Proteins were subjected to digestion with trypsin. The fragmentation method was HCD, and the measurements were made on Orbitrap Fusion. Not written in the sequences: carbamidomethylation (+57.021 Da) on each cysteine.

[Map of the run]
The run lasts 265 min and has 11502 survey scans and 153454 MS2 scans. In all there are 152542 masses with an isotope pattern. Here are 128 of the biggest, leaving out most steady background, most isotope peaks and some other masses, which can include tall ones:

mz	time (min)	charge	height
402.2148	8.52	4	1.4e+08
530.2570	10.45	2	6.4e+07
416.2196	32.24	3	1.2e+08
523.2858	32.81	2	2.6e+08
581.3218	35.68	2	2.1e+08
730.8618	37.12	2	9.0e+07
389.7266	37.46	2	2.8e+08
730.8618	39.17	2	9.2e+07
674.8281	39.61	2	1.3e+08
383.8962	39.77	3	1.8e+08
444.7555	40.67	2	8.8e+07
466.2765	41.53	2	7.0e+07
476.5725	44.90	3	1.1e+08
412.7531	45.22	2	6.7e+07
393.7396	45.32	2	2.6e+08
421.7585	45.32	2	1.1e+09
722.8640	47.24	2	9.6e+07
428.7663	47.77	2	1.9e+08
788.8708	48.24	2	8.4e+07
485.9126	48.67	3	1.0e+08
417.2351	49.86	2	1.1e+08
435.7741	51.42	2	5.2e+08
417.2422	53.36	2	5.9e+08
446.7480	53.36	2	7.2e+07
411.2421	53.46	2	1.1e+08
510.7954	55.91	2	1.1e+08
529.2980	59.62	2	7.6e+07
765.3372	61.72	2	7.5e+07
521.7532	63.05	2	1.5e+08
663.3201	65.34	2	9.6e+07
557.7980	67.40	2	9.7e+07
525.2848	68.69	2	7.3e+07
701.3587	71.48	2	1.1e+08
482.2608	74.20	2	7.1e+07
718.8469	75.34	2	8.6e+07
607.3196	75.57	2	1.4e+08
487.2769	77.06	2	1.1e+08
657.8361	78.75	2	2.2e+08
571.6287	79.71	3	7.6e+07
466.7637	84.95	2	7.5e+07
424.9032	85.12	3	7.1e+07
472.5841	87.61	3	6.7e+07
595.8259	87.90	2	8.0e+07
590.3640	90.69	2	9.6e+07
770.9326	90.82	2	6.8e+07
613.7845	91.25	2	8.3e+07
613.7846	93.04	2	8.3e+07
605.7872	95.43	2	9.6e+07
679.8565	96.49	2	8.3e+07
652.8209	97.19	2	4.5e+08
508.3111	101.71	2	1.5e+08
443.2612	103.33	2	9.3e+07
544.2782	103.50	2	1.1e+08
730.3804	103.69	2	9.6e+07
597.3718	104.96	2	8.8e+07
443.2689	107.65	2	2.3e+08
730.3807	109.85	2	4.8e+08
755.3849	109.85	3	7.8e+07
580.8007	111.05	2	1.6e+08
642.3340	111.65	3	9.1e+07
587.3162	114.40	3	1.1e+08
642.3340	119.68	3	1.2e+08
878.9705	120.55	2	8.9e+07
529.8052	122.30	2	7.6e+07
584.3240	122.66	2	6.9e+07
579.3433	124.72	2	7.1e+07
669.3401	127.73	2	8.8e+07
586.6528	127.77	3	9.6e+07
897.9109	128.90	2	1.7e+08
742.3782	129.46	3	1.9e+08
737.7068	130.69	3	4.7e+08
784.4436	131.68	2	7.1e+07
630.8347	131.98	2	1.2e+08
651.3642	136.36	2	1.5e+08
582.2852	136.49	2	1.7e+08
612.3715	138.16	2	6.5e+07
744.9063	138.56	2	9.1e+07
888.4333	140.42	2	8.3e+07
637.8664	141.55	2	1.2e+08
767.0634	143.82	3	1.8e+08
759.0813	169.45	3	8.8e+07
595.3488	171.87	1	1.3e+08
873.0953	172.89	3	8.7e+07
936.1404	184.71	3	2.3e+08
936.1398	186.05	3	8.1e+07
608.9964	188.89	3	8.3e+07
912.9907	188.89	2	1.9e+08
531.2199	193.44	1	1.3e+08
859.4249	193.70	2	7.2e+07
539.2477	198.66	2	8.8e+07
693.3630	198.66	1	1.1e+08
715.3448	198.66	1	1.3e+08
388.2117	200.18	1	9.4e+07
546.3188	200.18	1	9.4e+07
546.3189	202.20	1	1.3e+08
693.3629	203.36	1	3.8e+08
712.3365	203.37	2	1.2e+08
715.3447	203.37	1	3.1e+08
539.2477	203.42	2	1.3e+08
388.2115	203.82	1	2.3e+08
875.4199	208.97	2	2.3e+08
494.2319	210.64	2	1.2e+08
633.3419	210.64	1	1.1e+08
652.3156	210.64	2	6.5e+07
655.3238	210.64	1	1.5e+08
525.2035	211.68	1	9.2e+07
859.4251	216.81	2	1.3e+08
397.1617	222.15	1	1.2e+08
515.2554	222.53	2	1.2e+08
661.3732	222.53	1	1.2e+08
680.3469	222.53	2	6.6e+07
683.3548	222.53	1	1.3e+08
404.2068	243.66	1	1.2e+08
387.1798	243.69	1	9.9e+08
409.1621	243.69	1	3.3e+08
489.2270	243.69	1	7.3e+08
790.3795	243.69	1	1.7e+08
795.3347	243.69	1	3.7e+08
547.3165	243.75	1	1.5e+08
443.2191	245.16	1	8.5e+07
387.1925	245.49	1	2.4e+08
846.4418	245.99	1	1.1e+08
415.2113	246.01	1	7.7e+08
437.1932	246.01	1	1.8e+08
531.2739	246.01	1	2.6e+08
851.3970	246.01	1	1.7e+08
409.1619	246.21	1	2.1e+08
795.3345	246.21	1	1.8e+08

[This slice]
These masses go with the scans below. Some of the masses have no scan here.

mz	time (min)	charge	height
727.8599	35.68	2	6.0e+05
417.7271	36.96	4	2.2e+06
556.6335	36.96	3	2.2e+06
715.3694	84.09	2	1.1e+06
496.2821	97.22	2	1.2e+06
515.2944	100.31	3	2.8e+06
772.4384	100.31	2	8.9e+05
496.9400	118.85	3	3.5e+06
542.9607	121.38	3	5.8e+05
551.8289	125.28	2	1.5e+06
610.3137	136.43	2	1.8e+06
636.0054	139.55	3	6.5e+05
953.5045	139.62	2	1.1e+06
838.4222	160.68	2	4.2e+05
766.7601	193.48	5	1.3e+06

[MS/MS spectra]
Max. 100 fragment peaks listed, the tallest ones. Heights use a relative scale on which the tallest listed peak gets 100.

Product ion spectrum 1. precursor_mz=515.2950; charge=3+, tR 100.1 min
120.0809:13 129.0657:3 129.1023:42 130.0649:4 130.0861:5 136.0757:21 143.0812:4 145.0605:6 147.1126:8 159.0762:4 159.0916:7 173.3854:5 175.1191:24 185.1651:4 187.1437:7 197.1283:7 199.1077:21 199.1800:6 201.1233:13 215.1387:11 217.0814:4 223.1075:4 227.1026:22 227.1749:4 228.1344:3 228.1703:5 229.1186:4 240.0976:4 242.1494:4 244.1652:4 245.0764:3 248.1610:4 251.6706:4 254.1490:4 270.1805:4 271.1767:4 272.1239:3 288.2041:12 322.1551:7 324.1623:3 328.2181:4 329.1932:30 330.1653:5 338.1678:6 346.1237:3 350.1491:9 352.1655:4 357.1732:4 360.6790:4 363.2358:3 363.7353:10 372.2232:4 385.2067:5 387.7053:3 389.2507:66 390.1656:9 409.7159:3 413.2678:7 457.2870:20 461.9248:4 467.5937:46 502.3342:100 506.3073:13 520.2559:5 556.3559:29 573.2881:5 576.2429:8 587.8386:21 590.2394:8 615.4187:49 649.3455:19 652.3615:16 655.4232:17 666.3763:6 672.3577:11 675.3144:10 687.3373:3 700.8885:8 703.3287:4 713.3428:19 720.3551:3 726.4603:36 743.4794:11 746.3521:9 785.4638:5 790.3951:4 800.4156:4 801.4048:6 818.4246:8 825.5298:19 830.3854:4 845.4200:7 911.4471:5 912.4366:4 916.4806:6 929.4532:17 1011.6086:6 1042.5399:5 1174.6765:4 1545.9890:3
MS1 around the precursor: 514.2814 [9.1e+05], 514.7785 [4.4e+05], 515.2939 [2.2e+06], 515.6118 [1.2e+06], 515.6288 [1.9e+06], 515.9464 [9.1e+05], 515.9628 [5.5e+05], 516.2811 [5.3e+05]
Candidates: {"VKDLTDEQLITLR": 0.98}
Peak labels:
ion	m/z
y1	175.1191
y2	288.2041
y3	389.2507
y4	502.3342
y4²⁺	251.6706
y5	615.4187
y6	743.4794
b2	228.1703
b6	672.3577
b7	801.4048
b8	929.4532
b9	1042.5399
y2-NH3	271.1767
y3-NH3	372.2232
y6-H2O²⁺	363.2358
b8-H2O	911.4471
b8-NH3	912.4366
internal DLT	330.1653
internal TDE	346.1237

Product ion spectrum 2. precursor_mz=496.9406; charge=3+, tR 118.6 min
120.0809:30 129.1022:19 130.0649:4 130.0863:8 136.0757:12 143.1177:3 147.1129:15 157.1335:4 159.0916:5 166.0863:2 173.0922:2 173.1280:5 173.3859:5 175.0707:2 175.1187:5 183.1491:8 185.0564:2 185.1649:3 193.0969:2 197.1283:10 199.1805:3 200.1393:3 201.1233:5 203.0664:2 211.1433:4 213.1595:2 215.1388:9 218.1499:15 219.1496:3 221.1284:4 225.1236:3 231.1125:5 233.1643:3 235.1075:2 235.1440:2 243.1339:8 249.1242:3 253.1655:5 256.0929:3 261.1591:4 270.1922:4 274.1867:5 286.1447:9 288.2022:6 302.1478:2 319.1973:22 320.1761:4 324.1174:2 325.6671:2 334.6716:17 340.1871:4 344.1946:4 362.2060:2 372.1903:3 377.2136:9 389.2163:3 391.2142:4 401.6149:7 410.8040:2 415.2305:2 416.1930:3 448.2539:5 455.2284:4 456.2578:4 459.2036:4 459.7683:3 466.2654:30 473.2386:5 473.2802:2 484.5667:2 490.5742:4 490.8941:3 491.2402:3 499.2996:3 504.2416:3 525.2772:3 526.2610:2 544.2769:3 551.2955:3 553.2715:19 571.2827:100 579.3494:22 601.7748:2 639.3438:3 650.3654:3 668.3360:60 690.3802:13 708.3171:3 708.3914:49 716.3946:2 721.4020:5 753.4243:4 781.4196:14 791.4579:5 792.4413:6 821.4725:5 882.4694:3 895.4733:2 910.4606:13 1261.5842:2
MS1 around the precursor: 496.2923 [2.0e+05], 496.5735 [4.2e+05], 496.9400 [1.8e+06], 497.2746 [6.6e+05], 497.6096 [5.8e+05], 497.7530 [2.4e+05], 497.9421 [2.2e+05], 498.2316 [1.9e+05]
Candidates: {"IREGDPLEIFTAK": 0.99}
Peak labels:
ion	m/z
y1	147.1129
y2	218.1499
y3	319.1973
y4	466.2654
y5	579.3494
y6	708.3914
y7	821.4725
y8²⁺	459.7683
b2	270.1922
b4	456.2578
b5	571.2827
b5²⁺	286.1447
b6	668.3360
b6²⁺	334.6716
b7	781.4196
b7²⁺	391.2142
b8	910.4606
y1-H2O	129.1022
y1-NH3	130.0863
y2-H2O	200.1393
y2-NH3	201.1233
y4-H2O	448.2539
y4-NH3²⁺	225.1236
y6-H2O	690.3802
b2-NH3	253.1655
b5-H2O	553.2715
b6-H2O²⁺	325.6671
a7	753.4243
a8	882.4694
internal TA	173.0922
internal PL-CO	183.1491
internal PL	211.1433
internal LE-CO	215.1388
internal FT-CO	221.1284
internal FT-H2O	231.1125
internal IF-CO	233.1643
internal LE	243.1339
internal FT	249.1242
internal IF	261.1591
internal PLE	340.1871
internal IFT-H2O	344.1946
internal IFT	362.2060
imm F	120.0809

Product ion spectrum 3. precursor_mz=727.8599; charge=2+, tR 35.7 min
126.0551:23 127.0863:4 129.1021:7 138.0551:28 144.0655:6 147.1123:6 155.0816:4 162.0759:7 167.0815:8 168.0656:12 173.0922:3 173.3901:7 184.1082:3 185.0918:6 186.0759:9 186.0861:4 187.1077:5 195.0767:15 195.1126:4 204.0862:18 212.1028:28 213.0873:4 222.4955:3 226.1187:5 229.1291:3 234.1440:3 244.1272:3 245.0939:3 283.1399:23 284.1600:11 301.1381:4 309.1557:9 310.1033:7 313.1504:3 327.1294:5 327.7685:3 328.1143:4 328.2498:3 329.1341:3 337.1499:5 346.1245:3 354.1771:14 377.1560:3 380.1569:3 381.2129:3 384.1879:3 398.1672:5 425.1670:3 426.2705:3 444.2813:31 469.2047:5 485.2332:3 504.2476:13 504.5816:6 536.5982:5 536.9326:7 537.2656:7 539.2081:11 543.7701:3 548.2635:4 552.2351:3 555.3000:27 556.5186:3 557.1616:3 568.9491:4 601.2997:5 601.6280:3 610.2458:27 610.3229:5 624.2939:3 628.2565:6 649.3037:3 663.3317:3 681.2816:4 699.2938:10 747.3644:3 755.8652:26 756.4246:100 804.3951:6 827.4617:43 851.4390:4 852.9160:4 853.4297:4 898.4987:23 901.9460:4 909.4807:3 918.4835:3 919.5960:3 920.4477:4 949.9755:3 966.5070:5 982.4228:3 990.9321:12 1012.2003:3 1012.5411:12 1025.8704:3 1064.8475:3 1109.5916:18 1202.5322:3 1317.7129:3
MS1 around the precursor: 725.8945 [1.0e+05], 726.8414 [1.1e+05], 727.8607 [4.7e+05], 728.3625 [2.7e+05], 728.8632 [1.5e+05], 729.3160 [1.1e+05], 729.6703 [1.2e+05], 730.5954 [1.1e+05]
Candidates: {"ETDPNAAPTNPSLK": 0.99}
Peak labels:
ion	m/z
y1	147.1123
y4	444.2813
y7	756.4246
y8	827.4617
y9	898.4987
y10	1012.5411
y11	1109.5916
y11²⁺	555.3000
y13²⁺	663.3317
b3	346.1245
b6	628.2565
b7	699.2938
y1-H2O	129.1021
y4-H2O	426.2705
b2-H2O	213.0873
b3-H2O	328.1143
b4-H2O	425.1670
b5-H2O	539.2081
b6-H2O	610.2458
b7-H2O	681.2816
internal PNA	283.1399
internal PTN	313.1504
internal DPN	327.1294
internal PNAA	354.1771
internal APTN	384.1879
internal DPNA	398.1672
internal PTNPSL	610.3229

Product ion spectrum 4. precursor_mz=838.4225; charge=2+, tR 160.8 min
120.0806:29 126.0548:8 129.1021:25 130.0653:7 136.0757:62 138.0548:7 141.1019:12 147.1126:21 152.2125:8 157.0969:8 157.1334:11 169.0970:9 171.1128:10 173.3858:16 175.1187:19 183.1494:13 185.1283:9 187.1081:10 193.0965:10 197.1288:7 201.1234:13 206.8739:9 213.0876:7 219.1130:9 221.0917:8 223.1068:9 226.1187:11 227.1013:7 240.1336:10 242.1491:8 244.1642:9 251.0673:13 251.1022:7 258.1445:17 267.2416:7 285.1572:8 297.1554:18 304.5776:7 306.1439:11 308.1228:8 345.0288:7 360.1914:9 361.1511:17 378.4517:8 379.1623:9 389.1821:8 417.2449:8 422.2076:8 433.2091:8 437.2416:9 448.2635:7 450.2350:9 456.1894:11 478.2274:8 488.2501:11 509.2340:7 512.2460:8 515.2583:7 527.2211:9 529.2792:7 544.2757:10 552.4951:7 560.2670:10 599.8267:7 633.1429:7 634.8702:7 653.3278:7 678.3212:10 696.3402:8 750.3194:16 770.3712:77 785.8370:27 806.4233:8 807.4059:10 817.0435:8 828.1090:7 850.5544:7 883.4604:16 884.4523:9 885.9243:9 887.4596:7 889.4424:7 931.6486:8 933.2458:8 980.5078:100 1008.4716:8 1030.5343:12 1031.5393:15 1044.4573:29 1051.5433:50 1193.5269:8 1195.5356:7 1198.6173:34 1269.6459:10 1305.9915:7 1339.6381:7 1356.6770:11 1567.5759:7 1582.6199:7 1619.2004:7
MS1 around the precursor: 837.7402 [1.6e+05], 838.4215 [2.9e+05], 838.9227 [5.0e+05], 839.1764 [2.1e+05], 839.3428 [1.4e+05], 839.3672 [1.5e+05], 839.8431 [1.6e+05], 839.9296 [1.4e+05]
Candidates: {"VGYSAFAPLPESFYK": 0.99}
Peak labels:
ion	m/z
y1	147.1126
y4	544.2757
y6	770.3712
y7	883.4604
y8	980.5078
y9	1051.5433
y10	1198.6173
y11	1269.6459
y12	1356.6770
b2	157.0969
b5	478.2274
b7	696.3402
y12-NH3	1339.6381
b4-H2O	389.1821
b7-H2O	678.3212
a2	129.1021
a5	450.2350
internal SAF	306.1439
internal GYS	308.1228
internal GYSA	379.1623
internal PLPE	437.2416
imm F	120.0806
imm Y	136.0757

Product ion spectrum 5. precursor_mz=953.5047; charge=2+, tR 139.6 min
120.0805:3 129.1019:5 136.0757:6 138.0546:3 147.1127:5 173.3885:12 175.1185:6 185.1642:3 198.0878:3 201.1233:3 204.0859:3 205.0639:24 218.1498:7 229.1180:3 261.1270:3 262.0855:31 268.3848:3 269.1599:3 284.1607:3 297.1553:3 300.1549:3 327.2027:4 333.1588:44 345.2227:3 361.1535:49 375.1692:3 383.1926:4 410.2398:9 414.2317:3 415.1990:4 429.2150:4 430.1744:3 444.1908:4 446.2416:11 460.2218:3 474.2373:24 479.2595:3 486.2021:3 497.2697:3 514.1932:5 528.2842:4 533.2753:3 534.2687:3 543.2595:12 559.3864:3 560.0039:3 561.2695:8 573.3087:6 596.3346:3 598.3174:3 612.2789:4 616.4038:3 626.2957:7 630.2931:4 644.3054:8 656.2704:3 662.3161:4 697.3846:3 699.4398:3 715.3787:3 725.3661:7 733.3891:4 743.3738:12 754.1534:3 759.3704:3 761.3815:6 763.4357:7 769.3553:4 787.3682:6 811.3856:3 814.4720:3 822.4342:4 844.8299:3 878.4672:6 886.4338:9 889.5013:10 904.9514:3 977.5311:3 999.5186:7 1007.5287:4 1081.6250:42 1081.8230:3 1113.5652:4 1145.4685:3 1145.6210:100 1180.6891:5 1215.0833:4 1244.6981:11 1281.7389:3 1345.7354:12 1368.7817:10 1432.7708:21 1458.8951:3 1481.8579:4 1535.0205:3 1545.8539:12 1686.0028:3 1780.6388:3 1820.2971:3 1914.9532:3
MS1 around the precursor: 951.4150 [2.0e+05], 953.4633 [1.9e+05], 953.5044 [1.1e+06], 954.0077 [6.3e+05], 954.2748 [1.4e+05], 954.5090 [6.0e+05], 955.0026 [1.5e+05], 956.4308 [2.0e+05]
Candidates: {"M(+15.99)GGVLSTVPAVDM(+15.99)GSIVIK": 0.99}
Peak labels:
ion	m/z
y1	147.1127
y5	559.3864
y6	616.4038
y7	763.4357
y8	878.4672
y9	977.5311
y11	1145.6210
y11²⁺	573.3087
y12	1244.6981
y13	1345.7354
y14	1432.7708
y15	1545.8539
b2	205.0639
b3	262.0855
b4	361.1535
b5	474.2373
b6	561.2695
b7	662.3161
b8	761.3815
y1-H2O	129.1019
y7-CH4SO	699.4398
y11-CH4SO	1081.6250
y12-CH4SO	1180.6891
y13-CH4SO	1281.7389
y15-CH4SO	1481.8579
b3-CH4SO	198.0878
b4-CH4SO	297.1553
b5-CH4SO	410.2398
b6-CH4SO	497.2697
b6-H2O	543.2595
b7-CH4SO	598.3174
b7-H2O	644.3054
b8-CH4SO	697.3846
b8-H2O	743.3738
a4	333.1588
a5	446.2416
a6	533.2753
a8	733.3891
internal LS	201.1233
internal GGVL	327.2027
internal PAVD	383.1926

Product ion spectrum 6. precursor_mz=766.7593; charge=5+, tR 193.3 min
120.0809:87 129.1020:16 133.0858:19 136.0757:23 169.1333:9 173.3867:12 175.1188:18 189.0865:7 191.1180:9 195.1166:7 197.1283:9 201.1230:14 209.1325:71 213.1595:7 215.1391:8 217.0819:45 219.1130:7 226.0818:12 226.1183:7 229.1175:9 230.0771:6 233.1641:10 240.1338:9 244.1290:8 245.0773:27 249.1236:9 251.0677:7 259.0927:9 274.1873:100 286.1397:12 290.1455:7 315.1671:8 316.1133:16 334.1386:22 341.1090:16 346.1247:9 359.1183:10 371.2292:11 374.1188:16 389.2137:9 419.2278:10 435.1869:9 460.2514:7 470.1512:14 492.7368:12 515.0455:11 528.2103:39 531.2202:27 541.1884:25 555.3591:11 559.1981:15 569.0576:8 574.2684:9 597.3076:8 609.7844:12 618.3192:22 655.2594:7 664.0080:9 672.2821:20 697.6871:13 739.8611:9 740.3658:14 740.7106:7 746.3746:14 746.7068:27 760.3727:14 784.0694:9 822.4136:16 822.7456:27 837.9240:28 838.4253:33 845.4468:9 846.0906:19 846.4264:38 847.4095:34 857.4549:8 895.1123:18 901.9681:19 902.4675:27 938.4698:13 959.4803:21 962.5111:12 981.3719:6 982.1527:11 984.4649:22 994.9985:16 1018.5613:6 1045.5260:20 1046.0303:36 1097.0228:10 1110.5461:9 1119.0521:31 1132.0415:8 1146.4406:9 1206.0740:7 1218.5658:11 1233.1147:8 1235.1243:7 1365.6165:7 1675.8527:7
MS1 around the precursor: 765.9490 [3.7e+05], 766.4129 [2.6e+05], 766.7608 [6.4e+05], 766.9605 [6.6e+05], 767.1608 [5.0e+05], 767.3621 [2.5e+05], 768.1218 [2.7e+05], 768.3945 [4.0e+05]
Candidates: {"ENDEALTDEEFADIFTADKPVLFAYHSYAHDVR at M+1": 0.99}
Peak labels:
ion	m/z
y1	175.1188
y2	274.1873
y3	389.2137
y5	597.3076
y6	760.3727
y7	847.4095
y8	984.4649
y8²⁺	492.7368
y9²⁺	574.2684
y10	1218.5658
y10²⁺	609.7844
y12²⁺	739.8611
y14²⁺	837.9240
y15²⁺	901.9681
y16²⁺	959.4803
y17²⁺	994.9985
y18²⁺	1045.5260
y19²⁺	1119.0521
y19³⁺	746.3746
y20³⁺	784.0694
y21²⁺	1233.1147
y21³⁺	822.4136
y22³⁺	846.0906
y23³⁺	895.1123
b3	359.1183
b5	559.1981
b6	672.2821
b10	1146.4406
y19-NH3²⁺	1110.5461
b2-H2O	226.0818
b3-H2O	341.1090
b4-H2O	470.1512
b5-H2O	541.1884
b6-NH3	655.2594
internal PV-CO	169.1333
internal TD-CO	189.0865
internal FA-CO	191.1180
internal PV	197.1283
internal DI-CO	201.1230
internal VL	213.1595
internal LT	215.1391
internal TD	217.0819
internal FA	219.1130
internal DI	229.1175
internal ND	230.0771
internal DK	244.1290
internal DE	245.0773
internal FT	249.1236
internal EE	259.0927
internal ADK	315.1671
internal DEA	316.1133
internal FAD	334.1386
internal TDE	346.1247
internal DEE	374.1188
internal FTAD	435.1869
imm F	120.0809
imm Y	136.0757
y12²⁺ 13C	740.3658
y19³⁺ 13C	746.7068
y21³⁺ 13C	822.7456
y14²⁺ 13C	838.4253
y22³⁺ 13C	846.4264
y15²⁺ 13C	902.4675
y18²⁺ 13C	1046.0303

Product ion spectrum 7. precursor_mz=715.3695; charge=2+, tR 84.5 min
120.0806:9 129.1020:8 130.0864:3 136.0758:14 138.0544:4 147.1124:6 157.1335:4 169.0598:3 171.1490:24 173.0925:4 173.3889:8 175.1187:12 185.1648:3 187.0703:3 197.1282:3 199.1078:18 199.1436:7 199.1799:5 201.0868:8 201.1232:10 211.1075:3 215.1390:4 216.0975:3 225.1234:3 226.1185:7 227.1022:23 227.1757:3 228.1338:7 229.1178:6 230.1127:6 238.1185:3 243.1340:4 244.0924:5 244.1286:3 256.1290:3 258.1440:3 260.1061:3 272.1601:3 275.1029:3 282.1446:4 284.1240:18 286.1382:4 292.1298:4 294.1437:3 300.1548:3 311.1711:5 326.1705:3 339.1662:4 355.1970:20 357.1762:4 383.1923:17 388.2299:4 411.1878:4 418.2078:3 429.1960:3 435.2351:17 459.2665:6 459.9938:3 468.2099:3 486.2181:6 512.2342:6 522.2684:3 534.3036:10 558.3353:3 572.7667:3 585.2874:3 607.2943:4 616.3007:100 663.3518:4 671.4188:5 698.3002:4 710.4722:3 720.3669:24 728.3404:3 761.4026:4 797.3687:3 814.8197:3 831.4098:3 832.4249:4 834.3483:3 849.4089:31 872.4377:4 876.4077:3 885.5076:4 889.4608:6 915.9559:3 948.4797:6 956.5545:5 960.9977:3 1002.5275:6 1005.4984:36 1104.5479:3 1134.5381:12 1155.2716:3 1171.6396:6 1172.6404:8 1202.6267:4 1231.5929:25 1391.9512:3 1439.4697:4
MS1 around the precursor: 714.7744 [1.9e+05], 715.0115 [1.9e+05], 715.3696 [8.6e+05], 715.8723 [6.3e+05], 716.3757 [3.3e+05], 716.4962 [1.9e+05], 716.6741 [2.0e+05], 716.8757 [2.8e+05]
Candidates: {"VVPEGVEGEVPYR": 0.99}
Peak labels:
ion	m/z
y1	175.1187
y3	435.2351
y4	534.3036
y5	663.3518
y6	720.3669
y7	849.4089
y8	948.4797
y9	1005.4984
y10	1134.5381
y11	1231.5929
y11²⁺	616.3007
b2	199.1436
y3-NH3	418.2078
y11-H2O²⁺	607.2943
a2	171.1490
internal EG-H2O	169.0598
internal EG	187.0703
internal VP	197.1282
internal PE-CO	199.1078
internal VE-CO	201.1232
internal VE-H2O	211.1075
internal PE	227.1022
internal VE	229.1178
internal PEG	284.1240
internal EGV	286.1382
internal VPE	326.1705
internal VPEG	383.1923
internal PEGVE	512.2342
imm Y	136.0758

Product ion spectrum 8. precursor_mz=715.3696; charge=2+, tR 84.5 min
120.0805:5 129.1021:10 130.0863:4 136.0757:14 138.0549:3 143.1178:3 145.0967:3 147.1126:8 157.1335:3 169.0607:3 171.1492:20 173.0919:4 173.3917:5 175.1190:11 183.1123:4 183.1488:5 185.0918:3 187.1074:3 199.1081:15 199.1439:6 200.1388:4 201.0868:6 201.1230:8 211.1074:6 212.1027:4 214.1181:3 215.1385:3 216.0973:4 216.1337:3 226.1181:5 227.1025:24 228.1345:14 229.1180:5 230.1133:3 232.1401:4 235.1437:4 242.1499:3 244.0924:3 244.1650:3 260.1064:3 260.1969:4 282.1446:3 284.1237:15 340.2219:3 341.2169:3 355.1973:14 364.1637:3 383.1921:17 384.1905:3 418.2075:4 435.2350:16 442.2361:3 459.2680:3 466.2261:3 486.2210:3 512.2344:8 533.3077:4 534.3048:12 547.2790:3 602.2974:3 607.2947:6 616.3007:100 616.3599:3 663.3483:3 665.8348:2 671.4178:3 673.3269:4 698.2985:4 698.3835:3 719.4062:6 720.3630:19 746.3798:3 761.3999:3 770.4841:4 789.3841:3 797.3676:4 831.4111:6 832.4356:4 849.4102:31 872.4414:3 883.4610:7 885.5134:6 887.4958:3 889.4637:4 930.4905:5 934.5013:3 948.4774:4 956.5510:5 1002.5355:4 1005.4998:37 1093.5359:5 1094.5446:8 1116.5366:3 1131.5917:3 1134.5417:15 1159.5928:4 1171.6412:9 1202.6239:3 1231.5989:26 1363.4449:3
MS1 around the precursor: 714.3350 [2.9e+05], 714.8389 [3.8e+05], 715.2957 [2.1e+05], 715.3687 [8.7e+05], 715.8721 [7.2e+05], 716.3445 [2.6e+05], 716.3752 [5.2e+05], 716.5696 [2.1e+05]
Same precursor as scan 7 and at about the same time. Recurring here: scan 7's y5, y6, y7, y8, y9, y10, y11 and y11²⁺.
Candidates: {"VVPEGVEGEVPYR": 0.99}
Peak labels:
ion	m/z
y1	175.1190
y3	435.2350
y4	534.3048
y5	663.3483
y6	720.3630
y7	849.4102
y8	948.4774
y9	1005.4998
y10	1134.5417
y11	1231.5989
y11²⁺	616.3007
y12²⁺	665.8348
b2	199.1439
y3-NH3	418.2075
y8-NH3²⁺	466.2261
y10-H2O	1116.5366
y11-H2O²⁺	607.2947
a2	171.1492
internal PE-CO	199.1081
internal VE-CO	201.1230
internal VE-H2O	211.1074
internal PE	227.1025
internal VE	229.1180
internal PEG	284.1237
internal VPEG	383.1921
internal PEGVE	512.2344
imm Y	136.0757

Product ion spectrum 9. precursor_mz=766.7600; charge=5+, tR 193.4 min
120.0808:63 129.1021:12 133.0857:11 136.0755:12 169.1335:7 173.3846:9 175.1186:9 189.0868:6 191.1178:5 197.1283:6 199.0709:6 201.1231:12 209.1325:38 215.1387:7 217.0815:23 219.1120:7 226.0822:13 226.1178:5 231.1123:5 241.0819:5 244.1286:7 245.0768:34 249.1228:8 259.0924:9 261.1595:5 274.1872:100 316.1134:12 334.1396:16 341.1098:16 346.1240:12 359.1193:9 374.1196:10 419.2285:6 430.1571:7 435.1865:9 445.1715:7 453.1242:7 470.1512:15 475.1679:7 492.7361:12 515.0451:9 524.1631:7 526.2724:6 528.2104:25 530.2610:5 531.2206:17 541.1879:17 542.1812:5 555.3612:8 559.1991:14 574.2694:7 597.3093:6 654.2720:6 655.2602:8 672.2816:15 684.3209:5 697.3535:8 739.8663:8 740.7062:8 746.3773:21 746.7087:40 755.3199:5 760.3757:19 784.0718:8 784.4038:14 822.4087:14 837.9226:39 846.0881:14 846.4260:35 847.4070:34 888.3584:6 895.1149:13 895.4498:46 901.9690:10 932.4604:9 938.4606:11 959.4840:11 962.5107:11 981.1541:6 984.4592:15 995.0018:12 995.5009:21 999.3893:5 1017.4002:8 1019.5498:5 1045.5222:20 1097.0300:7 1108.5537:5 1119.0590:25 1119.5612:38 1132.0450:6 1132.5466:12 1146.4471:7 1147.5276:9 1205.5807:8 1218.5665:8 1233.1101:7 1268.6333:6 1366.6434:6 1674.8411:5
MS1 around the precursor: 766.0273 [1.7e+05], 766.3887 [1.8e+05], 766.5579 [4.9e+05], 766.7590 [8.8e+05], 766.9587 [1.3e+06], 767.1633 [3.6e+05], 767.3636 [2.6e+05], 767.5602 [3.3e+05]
Candidates: {"ENDEALTDEEFADIFTADKPVLFAYHSYAHDVR at M+1": 0.99}
Peak labels:
ion	m/z
y1	175.1186
y2	274.1872
y4	526.2724
y5	597.3093
y6	760.3757
y7	847.4070
y8	984.4592
y8²⁺	492.7361
y9	1147.5276
y9²⁺	574.2694
y10	1218.5665
y12²⁺	739.8663
y14	1674.8411
y14²⁺	837.9226
y15²⁺	901.9690
y16²⁺	959.4840
y17²⁺	995.0018
y18²⁺	1045.5222
y18³⁺	697.3535
y19²⁺	1119.0590
y19³⁺	746.3773
y20³⁺	784.0718
y21²⁺	1233.1101
y21³⁺	822.4087
y22²⁺	1268.6333
y22³⁺	846.0881
y23³⁺	895.1149
b3	359.1193
b5	559.1991
b6	672.2816
b8	888.3584
b9	1017.4002
b10	1146.4471
b2-H2O	226.0822
b3-H2O	341.1098
b4-H2O	470.1512
b5-H2O	541.1879
b6-H2O	654.2720
b6-NH3	655.2602
b7-H2O	755.3199
b9-H2O	999.3893
internal PV-CO	169.1335
internal TD-CO	189.0868
internal FA-CO	191.1178
internal PV	197.1283
internal TD-H2O	199.0709
internal LT	215.1387
internal TD	217.0815
internal FA	219.1120
internal FT-H2O	231.1123
internal EE-H2O	241.0819
internal DK	244.1286
internal DE	245.0768
internal FT	249.1228
internal EE	259.0924
internal IF	261.1595
internal DEA	316.1134
internal FAD	334.1396
internal TDE	346.1240
internal DEE	374.1196
internal NDEA	430.1571
internal FTAD	435.1865
internal TDEE	475.1679
imm F	120.0808
imm Y	136.0755
y19³⁺ 13C	746.7087
y20³⁺ 13C	784.4038
y22³⁺ 13C	846.4260
y23³⁺ 13C	895.4498
y17²⁺ 13C	995.5009
y19²⁺ 13C	1119.5612

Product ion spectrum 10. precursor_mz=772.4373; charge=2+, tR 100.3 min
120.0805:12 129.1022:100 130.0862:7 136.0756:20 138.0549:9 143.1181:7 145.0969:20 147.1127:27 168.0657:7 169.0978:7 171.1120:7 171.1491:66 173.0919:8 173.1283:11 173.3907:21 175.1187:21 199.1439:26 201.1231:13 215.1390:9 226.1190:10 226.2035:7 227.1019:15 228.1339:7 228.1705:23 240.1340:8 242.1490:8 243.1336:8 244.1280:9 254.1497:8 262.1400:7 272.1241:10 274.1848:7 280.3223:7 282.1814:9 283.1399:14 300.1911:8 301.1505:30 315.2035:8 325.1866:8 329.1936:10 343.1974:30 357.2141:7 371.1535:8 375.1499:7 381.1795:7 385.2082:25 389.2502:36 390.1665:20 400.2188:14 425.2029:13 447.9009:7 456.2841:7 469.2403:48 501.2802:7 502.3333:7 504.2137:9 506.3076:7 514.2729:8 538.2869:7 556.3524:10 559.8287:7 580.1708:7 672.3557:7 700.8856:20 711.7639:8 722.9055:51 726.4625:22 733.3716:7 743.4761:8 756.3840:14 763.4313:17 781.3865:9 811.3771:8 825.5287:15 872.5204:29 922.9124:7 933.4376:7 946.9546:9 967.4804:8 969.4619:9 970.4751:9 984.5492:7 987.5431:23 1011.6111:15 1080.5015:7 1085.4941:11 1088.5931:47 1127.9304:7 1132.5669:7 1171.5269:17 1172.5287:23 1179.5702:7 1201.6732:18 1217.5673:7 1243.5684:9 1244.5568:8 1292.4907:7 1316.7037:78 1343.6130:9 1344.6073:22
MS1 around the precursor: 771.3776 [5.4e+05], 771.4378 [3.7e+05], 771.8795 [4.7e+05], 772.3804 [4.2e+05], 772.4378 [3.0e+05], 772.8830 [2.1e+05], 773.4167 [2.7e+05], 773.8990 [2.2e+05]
Same neutral mass as scan 1, in a different charge state and at about the same time. Shared peaks include that scan's b2, b6, y1, y3, y4 and y6.
Candidates: {"VKDLTDEQLITLR": 0.99}
Peak labels:
ion	m/z
y1	175.1187
y3	389.2502
y4	502.3333
y6	743.4761
y7	872.5204
y8	987.5431
y9	1088.5931
y10	1201.6732
y11	1316.7037
y12²⁺	722.9055
b2	228.1705
b3	343.1974
b4	456.2841
b6	672.3557
b3-H2O	325.1866
a3	315.2035
parent-H2O²⁺	763.4313
internal KDL	357.2141
Likely also present: VVTASDSTGWIYDK/2 at m/z 771.38, with y1 147.1127, b2 199.1439, y2 262.1400, b3 300.1911, y3 425.2029, y4 538.2869, y6 781.3865, y8 969.4619, y10 1171.5269, y12 1343.6130

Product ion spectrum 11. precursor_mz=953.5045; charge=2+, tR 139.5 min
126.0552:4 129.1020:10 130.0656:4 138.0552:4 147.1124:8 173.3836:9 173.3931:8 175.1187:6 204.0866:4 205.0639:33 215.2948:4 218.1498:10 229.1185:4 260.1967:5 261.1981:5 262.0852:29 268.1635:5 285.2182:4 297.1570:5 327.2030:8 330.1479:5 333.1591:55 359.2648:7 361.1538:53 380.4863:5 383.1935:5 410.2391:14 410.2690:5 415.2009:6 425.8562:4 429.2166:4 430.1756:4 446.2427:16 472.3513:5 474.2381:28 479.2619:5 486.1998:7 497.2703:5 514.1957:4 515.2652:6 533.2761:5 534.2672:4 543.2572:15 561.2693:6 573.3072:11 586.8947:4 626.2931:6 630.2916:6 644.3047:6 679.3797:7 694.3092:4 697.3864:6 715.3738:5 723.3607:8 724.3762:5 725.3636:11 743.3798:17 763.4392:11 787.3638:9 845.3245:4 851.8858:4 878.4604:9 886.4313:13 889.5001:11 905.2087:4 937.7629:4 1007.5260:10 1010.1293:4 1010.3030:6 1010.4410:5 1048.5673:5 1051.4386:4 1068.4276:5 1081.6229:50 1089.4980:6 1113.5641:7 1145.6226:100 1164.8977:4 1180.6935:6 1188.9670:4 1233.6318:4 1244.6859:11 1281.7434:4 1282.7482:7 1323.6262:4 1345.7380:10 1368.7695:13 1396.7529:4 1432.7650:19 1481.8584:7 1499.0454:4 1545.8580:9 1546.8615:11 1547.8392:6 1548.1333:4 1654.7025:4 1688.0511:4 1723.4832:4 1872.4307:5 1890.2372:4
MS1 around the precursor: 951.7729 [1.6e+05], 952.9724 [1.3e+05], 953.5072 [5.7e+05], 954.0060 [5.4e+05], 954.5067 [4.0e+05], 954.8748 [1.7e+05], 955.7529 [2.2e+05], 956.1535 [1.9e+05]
Same precursor as scan 5 and at about the same time. Shared peaks include that scan's y1, y7, y8, y11, y12, y13, y14 and y15.
Candidates: {"M(+15.99)GGVLSTVPAVDM(+15.99)GSIVIK": 0.99}
Peak labels:
ion	m/z
y1	147.1124
y2	260.1967
y3	359.2648
y4	472.3513
y7	763.4392
y8	878.4604
y10	1048.5673
y11	1145.6226
y12	1244.6859
y13	1345.7380
y14	1432.7650
y15	1545.8580
b2	205.0639
b3	262.0852
b4	361.1538
b5	474.2381
b6	561.2693
y1-H2O	129.1020
y11-CH4SO	1081.6229
y12-CH4SO	1180.6935
y13-CH4SO	1281.7434
y14-CH4SO	1368.7695
y15-CH4SO	1481.8584
b4-CH4SO	297.1570
b5-CH4SO	410.2391
b6-CH4SO	497.2703
b6-H2O	543.2572
b7-H2O	644.3047
b8-CH4SO	697.3864
b8-H2O	743.3798
a4	333.1591
a5	446.2427
a6	533.2761
internal VPA	268.1635
internal GGVL	327.2030
internal PAVD	383.1935
y15 13C	1546.8615

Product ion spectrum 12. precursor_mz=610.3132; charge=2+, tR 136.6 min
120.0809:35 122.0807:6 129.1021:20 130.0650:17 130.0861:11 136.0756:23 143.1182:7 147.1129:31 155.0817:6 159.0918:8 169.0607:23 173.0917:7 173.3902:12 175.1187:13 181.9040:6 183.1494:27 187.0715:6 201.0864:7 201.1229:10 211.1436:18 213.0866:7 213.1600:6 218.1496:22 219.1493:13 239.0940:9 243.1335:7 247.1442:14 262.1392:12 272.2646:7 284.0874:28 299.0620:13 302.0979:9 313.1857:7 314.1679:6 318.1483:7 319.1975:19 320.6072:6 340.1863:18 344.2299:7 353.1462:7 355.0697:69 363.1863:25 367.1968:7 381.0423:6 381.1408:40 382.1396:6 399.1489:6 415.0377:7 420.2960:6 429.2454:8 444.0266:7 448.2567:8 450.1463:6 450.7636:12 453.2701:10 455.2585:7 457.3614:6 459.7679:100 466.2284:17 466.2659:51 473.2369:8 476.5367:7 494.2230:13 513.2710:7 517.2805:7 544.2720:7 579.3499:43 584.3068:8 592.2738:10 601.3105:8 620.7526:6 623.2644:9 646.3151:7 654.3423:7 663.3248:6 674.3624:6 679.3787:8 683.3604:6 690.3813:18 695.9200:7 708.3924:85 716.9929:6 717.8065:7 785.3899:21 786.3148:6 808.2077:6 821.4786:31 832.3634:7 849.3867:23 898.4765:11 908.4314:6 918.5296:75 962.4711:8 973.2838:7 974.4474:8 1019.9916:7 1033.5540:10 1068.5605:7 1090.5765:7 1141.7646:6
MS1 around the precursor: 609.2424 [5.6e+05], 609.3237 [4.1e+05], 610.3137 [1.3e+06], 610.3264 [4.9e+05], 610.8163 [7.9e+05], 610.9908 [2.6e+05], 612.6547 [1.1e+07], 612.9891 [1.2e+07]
Compared with scan 2, this peptide measures about 269.19 Da lighter. Shared peaks include that scan's y1, y2, y3, y4, y5, y6, y7 and y8²⁺. Moved by the same mass: scan 2's b4 to 187.0715 (b2 here), b5 to 302.0979 (b3 here), b6 to 399.1489 (b4 here).
Candidates: {"EGDPLEIFTAK": 0.99}
Peak labels:
ion	m/z
y1	147.1129
y2	218.1496
y3	319.1975
y4	466.2659
y5	579.3499
y6	708.3924
y7	821.4786
y8	918.5296
y8²⁺	459.7679
y9	1033.5540
y9²⁺	517.2805
y10	1090.5765
b2	187.0715
b3	302.0979
b4	399.1489
y1-H2O	129.1021
y1-NH3	130.0861
y2-NH3	201.1229
y4-H2O	448.2567
y6-H2O	690.3813
y8-H2O²⁺	450.7636
b2-H2O	169.0607
b3-H2O	284.0874
b4-H2O	381.1408
b5-H2O	494.2230
b6-H2O	623.2644
parent-H2O²⁺	601.3105
internal TA-H2O	155.0817
internal TA	173.0917
internal PL-CO	183.1494
internal PL	211.1436
internal DP	213.0866
internal LE	243.1335
internal PLE	340.1863
internal PLEI	453.2701
imm F	120.0809

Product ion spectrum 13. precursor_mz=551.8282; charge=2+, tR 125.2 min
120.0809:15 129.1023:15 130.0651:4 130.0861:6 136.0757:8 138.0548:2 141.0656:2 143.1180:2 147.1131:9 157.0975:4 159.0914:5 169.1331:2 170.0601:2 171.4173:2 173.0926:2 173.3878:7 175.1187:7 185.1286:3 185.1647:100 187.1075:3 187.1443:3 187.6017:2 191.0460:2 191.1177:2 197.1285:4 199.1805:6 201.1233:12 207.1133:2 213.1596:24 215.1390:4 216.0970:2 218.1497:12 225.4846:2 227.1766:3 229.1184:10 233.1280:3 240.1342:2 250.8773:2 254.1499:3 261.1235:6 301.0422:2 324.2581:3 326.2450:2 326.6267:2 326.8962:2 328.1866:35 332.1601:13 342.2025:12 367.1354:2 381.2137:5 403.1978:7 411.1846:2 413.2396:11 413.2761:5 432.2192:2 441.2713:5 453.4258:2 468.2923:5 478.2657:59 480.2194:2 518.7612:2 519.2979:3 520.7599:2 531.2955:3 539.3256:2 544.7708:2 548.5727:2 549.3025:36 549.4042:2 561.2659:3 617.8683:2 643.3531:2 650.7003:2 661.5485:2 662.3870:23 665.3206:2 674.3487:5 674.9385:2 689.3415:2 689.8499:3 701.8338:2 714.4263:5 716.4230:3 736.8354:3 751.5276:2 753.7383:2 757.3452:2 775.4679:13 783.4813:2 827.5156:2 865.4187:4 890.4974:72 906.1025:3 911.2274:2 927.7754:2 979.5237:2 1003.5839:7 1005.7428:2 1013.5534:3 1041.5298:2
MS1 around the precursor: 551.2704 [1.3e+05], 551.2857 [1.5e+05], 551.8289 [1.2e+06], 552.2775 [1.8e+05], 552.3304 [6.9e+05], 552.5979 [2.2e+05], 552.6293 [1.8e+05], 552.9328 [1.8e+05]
Candidates: {"VIDLLAPYAK": 0.99}
Peak labels:
ion	m/z
y1	147.1131
y2	218.1497
y3	381.2137
y4	478.2657
y5	549.3025
y6	662.3870
y7	775.4679
y8	890.4974
y9	1003.5839
b2	213.1596
b3	328.1866
b4	441.2713
y1-H2O	129.1023
y1-NH3	130.0861
y2-NH3	201.1233
a2	185.1647
a4	413.2761
internal LA	185.1286
internal LL-CO	199.1805
internal LL	227.1766
internal ID	229.1184
internal PY-CO	233.1280
internal PY	261.1235
internal APY	332.1601
internal IDL	342.2025
internal APYA	403.1978
internal DLLA	413.2396
imm Y	136.0757

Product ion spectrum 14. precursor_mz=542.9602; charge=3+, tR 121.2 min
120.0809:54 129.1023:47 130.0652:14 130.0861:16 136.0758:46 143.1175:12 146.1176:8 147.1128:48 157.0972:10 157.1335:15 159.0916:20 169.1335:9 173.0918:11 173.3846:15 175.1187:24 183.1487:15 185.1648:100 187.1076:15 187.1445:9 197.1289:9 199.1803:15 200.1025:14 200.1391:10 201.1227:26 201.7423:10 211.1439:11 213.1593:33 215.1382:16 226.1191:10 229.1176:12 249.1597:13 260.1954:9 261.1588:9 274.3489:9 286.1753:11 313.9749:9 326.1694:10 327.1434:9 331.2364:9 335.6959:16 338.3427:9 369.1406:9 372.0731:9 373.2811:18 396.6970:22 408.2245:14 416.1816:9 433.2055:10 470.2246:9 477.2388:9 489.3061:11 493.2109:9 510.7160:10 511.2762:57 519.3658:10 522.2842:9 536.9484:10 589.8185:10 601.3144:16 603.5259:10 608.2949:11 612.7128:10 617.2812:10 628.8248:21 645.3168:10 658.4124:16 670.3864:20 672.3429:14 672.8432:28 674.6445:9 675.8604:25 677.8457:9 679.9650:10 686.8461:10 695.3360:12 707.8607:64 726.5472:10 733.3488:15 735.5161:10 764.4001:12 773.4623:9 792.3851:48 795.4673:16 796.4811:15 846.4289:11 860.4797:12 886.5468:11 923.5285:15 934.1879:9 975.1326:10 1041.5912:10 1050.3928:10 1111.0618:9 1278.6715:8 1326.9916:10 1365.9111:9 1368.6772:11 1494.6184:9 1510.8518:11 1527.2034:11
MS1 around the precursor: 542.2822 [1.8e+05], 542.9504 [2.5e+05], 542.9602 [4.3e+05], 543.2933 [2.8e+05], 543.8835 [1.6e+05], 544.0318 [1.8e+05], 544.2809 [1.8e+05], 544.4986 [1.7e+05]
Candidates: {"VLASWM(+15.99)GAHAVDLLK": 0.99}
Peak labels:
ion	m/z
y1	147.1128
y2	260.1954
y3	373.2811
y3²⁺	187.1445
y6	658.4124
y7	795.4673
y9	923.5285
y11²⁺	628.8248
y12²⁺	672.3429
y13²⁺	707.8607
y14²⁺	764.4001
b2	213.1593
y1-H2O	129.1023
y1-NH3	130.0861
y13-CH4SO²⁺	675.8604
a2	185.1648
parent-H2O³⁺	536.9484
imm W	159.0916

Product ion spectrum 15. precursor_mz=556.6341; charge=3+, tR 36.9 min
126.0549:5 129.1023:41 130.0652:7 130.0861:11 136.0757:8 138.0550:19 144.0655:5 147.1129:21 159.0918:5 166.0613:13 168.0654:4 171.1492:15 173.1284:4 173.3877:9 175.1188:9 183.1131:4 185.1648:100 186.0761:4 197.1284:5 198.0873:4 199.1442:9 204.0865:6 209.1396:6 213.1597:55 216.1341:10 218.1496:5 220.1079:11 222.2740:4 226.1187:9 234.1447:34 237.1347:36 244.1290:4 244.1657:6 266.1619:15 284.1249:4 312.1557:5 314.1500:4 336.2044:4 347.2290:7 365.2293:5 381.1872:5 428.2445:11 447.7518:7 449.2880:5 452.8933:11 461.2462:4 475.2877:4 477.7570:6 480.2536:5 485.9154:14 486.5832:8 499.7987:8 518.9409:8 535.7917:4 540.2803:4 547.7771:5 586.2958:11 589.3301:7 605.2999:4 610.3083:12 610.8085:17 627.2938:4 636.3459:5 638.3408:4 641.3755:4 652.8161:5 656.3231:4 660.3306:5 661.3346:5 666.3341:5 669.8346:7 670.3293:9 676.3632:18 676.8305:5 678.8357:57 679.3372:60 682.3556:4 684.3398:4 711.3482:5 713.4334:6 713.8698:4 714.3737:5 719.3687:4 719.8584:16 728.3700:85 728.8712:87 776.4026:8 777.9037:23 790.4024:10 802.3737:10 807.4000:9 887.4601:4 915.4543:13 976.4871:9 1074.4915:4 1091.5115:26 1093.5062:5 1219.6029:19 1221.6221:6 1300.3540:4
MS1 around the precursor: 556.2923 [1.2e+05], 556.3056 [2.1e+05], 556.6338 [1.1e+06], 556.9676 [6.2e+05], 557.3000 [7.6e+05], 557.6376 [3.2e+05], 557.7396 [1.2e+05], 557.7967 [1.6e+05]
Candidates: {"IVVHKDWNSNQISK": 0.99}
Peak labels:
ion	m/z
y1	147.1129
y2	234.1447
y3	347.2290
y4	475.2877
y5	589.3301
y6	676.3632
y7	790.4024
y8	976.4871
y9	1091.5115
y10	1219.6029
y10²⁺	610.3083
y11²⁺	678.8357
y11³⁺	452.8933
y12²⁺	728.3700
y12³⁺	485.9154
y13²⁺	777.9037
y13³⁺	518.9409
b2	213.1597
b4	449.2880
b9²⁺	540.2803
b11²⁺	661.3346
y1-H2O	129.1023
y1-NH3	130.0861
y2-H2O	216.1341
y9-NH3	1074.4915
y11-H2O²⁺	669.8346
y11-NH3²⁺	670.3293
y12-H2O²⁺	719.3687
y12-NH3²⁺	719.8584
b11-NH3²⁺	652.8161
a2	185.1648
internal VV-CO	171.1492
internal VV	199.1442
internal VH-CO	209.1396
internal VH	237.1347
internal KD	244.1290
internal HK	266.1619
internal VVH	336.2044
internal VHK	365.2293
internal HKD	381.1872
internal VHKD	480.2536
imm W	159.0918
y10²⁺ 13C	610.8085
y11²⁺ 13C	679.3372
y12²⁺ 13C	728.8712

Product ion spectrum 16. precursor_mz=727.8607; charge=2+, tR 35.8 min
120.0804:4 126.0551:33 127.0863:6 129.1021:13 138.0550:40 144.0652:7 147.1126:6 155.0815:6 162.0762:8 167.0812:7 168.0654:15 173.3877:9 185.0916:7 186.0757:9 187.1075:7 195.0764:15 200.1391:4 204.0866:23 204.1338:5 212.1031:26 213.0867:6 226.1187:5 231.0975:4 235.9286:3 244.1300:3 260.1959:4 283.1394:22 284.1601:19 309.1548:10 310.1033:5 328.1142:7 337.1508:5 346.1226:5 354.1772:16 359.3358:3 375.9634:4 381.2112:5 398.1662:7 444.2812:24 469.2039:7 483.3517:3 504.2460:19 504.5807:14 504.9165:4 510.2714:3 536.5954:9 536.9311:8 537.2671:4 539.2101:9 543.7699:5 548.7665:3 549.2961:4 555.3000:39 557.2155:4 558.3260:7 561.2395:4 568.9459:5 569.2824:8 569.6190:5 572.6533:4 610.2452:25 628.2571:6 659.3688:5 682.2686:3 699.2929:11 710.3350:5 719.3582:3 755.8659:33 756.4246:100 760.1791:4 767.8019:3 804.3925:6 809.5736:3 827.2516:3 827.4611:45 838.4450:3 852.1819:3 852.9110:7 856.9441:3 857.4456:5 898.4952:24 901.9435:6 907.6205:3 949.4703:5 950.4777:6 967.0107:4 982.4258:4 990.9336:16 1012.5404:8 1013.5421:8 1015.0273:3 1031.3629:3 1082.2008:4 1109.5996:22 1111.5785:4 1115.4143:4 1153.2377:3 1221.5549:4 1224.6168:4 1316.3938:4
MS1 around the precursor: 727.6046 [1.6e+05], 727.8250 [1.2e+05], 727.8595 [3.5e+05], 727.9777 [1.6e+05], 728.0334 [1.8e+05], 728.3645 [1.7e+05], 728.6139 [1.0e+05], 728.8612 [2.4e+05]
The same precursor as scan 3 and at about the same time. Shared peaks include scan 3's y1, y4, y7, y8, y9, y10, y11 and y11²⁺.
Candidates: {"ETDPNAAPTNPSLK": 0.99}
Peak labels:
ion	m/z
y1	147.1126
y2	260.1959
y4	444.2812
y5	558.3260
y6	659.3688
y7	756.4246
y8	827.4611
y9	898.4952
y10	1012.5404
y11	1109.5996
y11²⁺	555.3000
y12	1224.6168
b2	231.0975
b3	346.1226
b5	557.2155
b6	628.2571
b7	699.2929
y1-H2O	129.1021
b2-H2O	213.0867
b3-H2O	328.1142
b5-H2O	539.2101
b6-H2O	610.2452
b7-NH3	682.2686
internal PNA	283.1394
internal PNAA	354.1772
internal DPNA	398.1662
y10 13C	1013.5421

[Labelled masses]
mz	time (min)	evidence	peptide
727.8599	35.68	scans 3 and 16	ETDPNAAPTNPSLK
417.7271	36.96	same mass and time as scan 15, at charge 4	IVVHKDWNSNQISK
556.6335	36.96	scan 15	IVVHKDWNSNQISK
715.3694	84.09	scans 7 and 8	VVPEGVEGEVPYR
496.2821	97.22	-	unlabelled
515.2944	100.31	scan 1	VKDLTDEQLITLR
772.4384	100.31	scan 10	VKDLTDEQLITLR
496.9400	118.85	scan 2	IREGDPLEIFTAK
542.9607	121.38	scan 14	VLASWM(+15.99)GAHAVDLLK
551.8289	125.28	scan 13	VIDLLAPYAK
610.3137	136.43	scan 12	EGDPLEIFTAK
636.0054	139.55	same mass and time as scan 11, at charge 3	M(+15.99)GGVLSTVPAVDM(+15.99)GSIVIK
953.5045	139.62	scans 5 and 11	M(+15.99)GGVLSTVPAVDM(+15.99)GSIVIK
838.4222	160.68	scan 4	VGYSAFAPLPESFYK
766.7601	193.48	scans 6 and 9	ENDEALTDEEFADIFTADKPVLFAYHSYAHDVR at M+1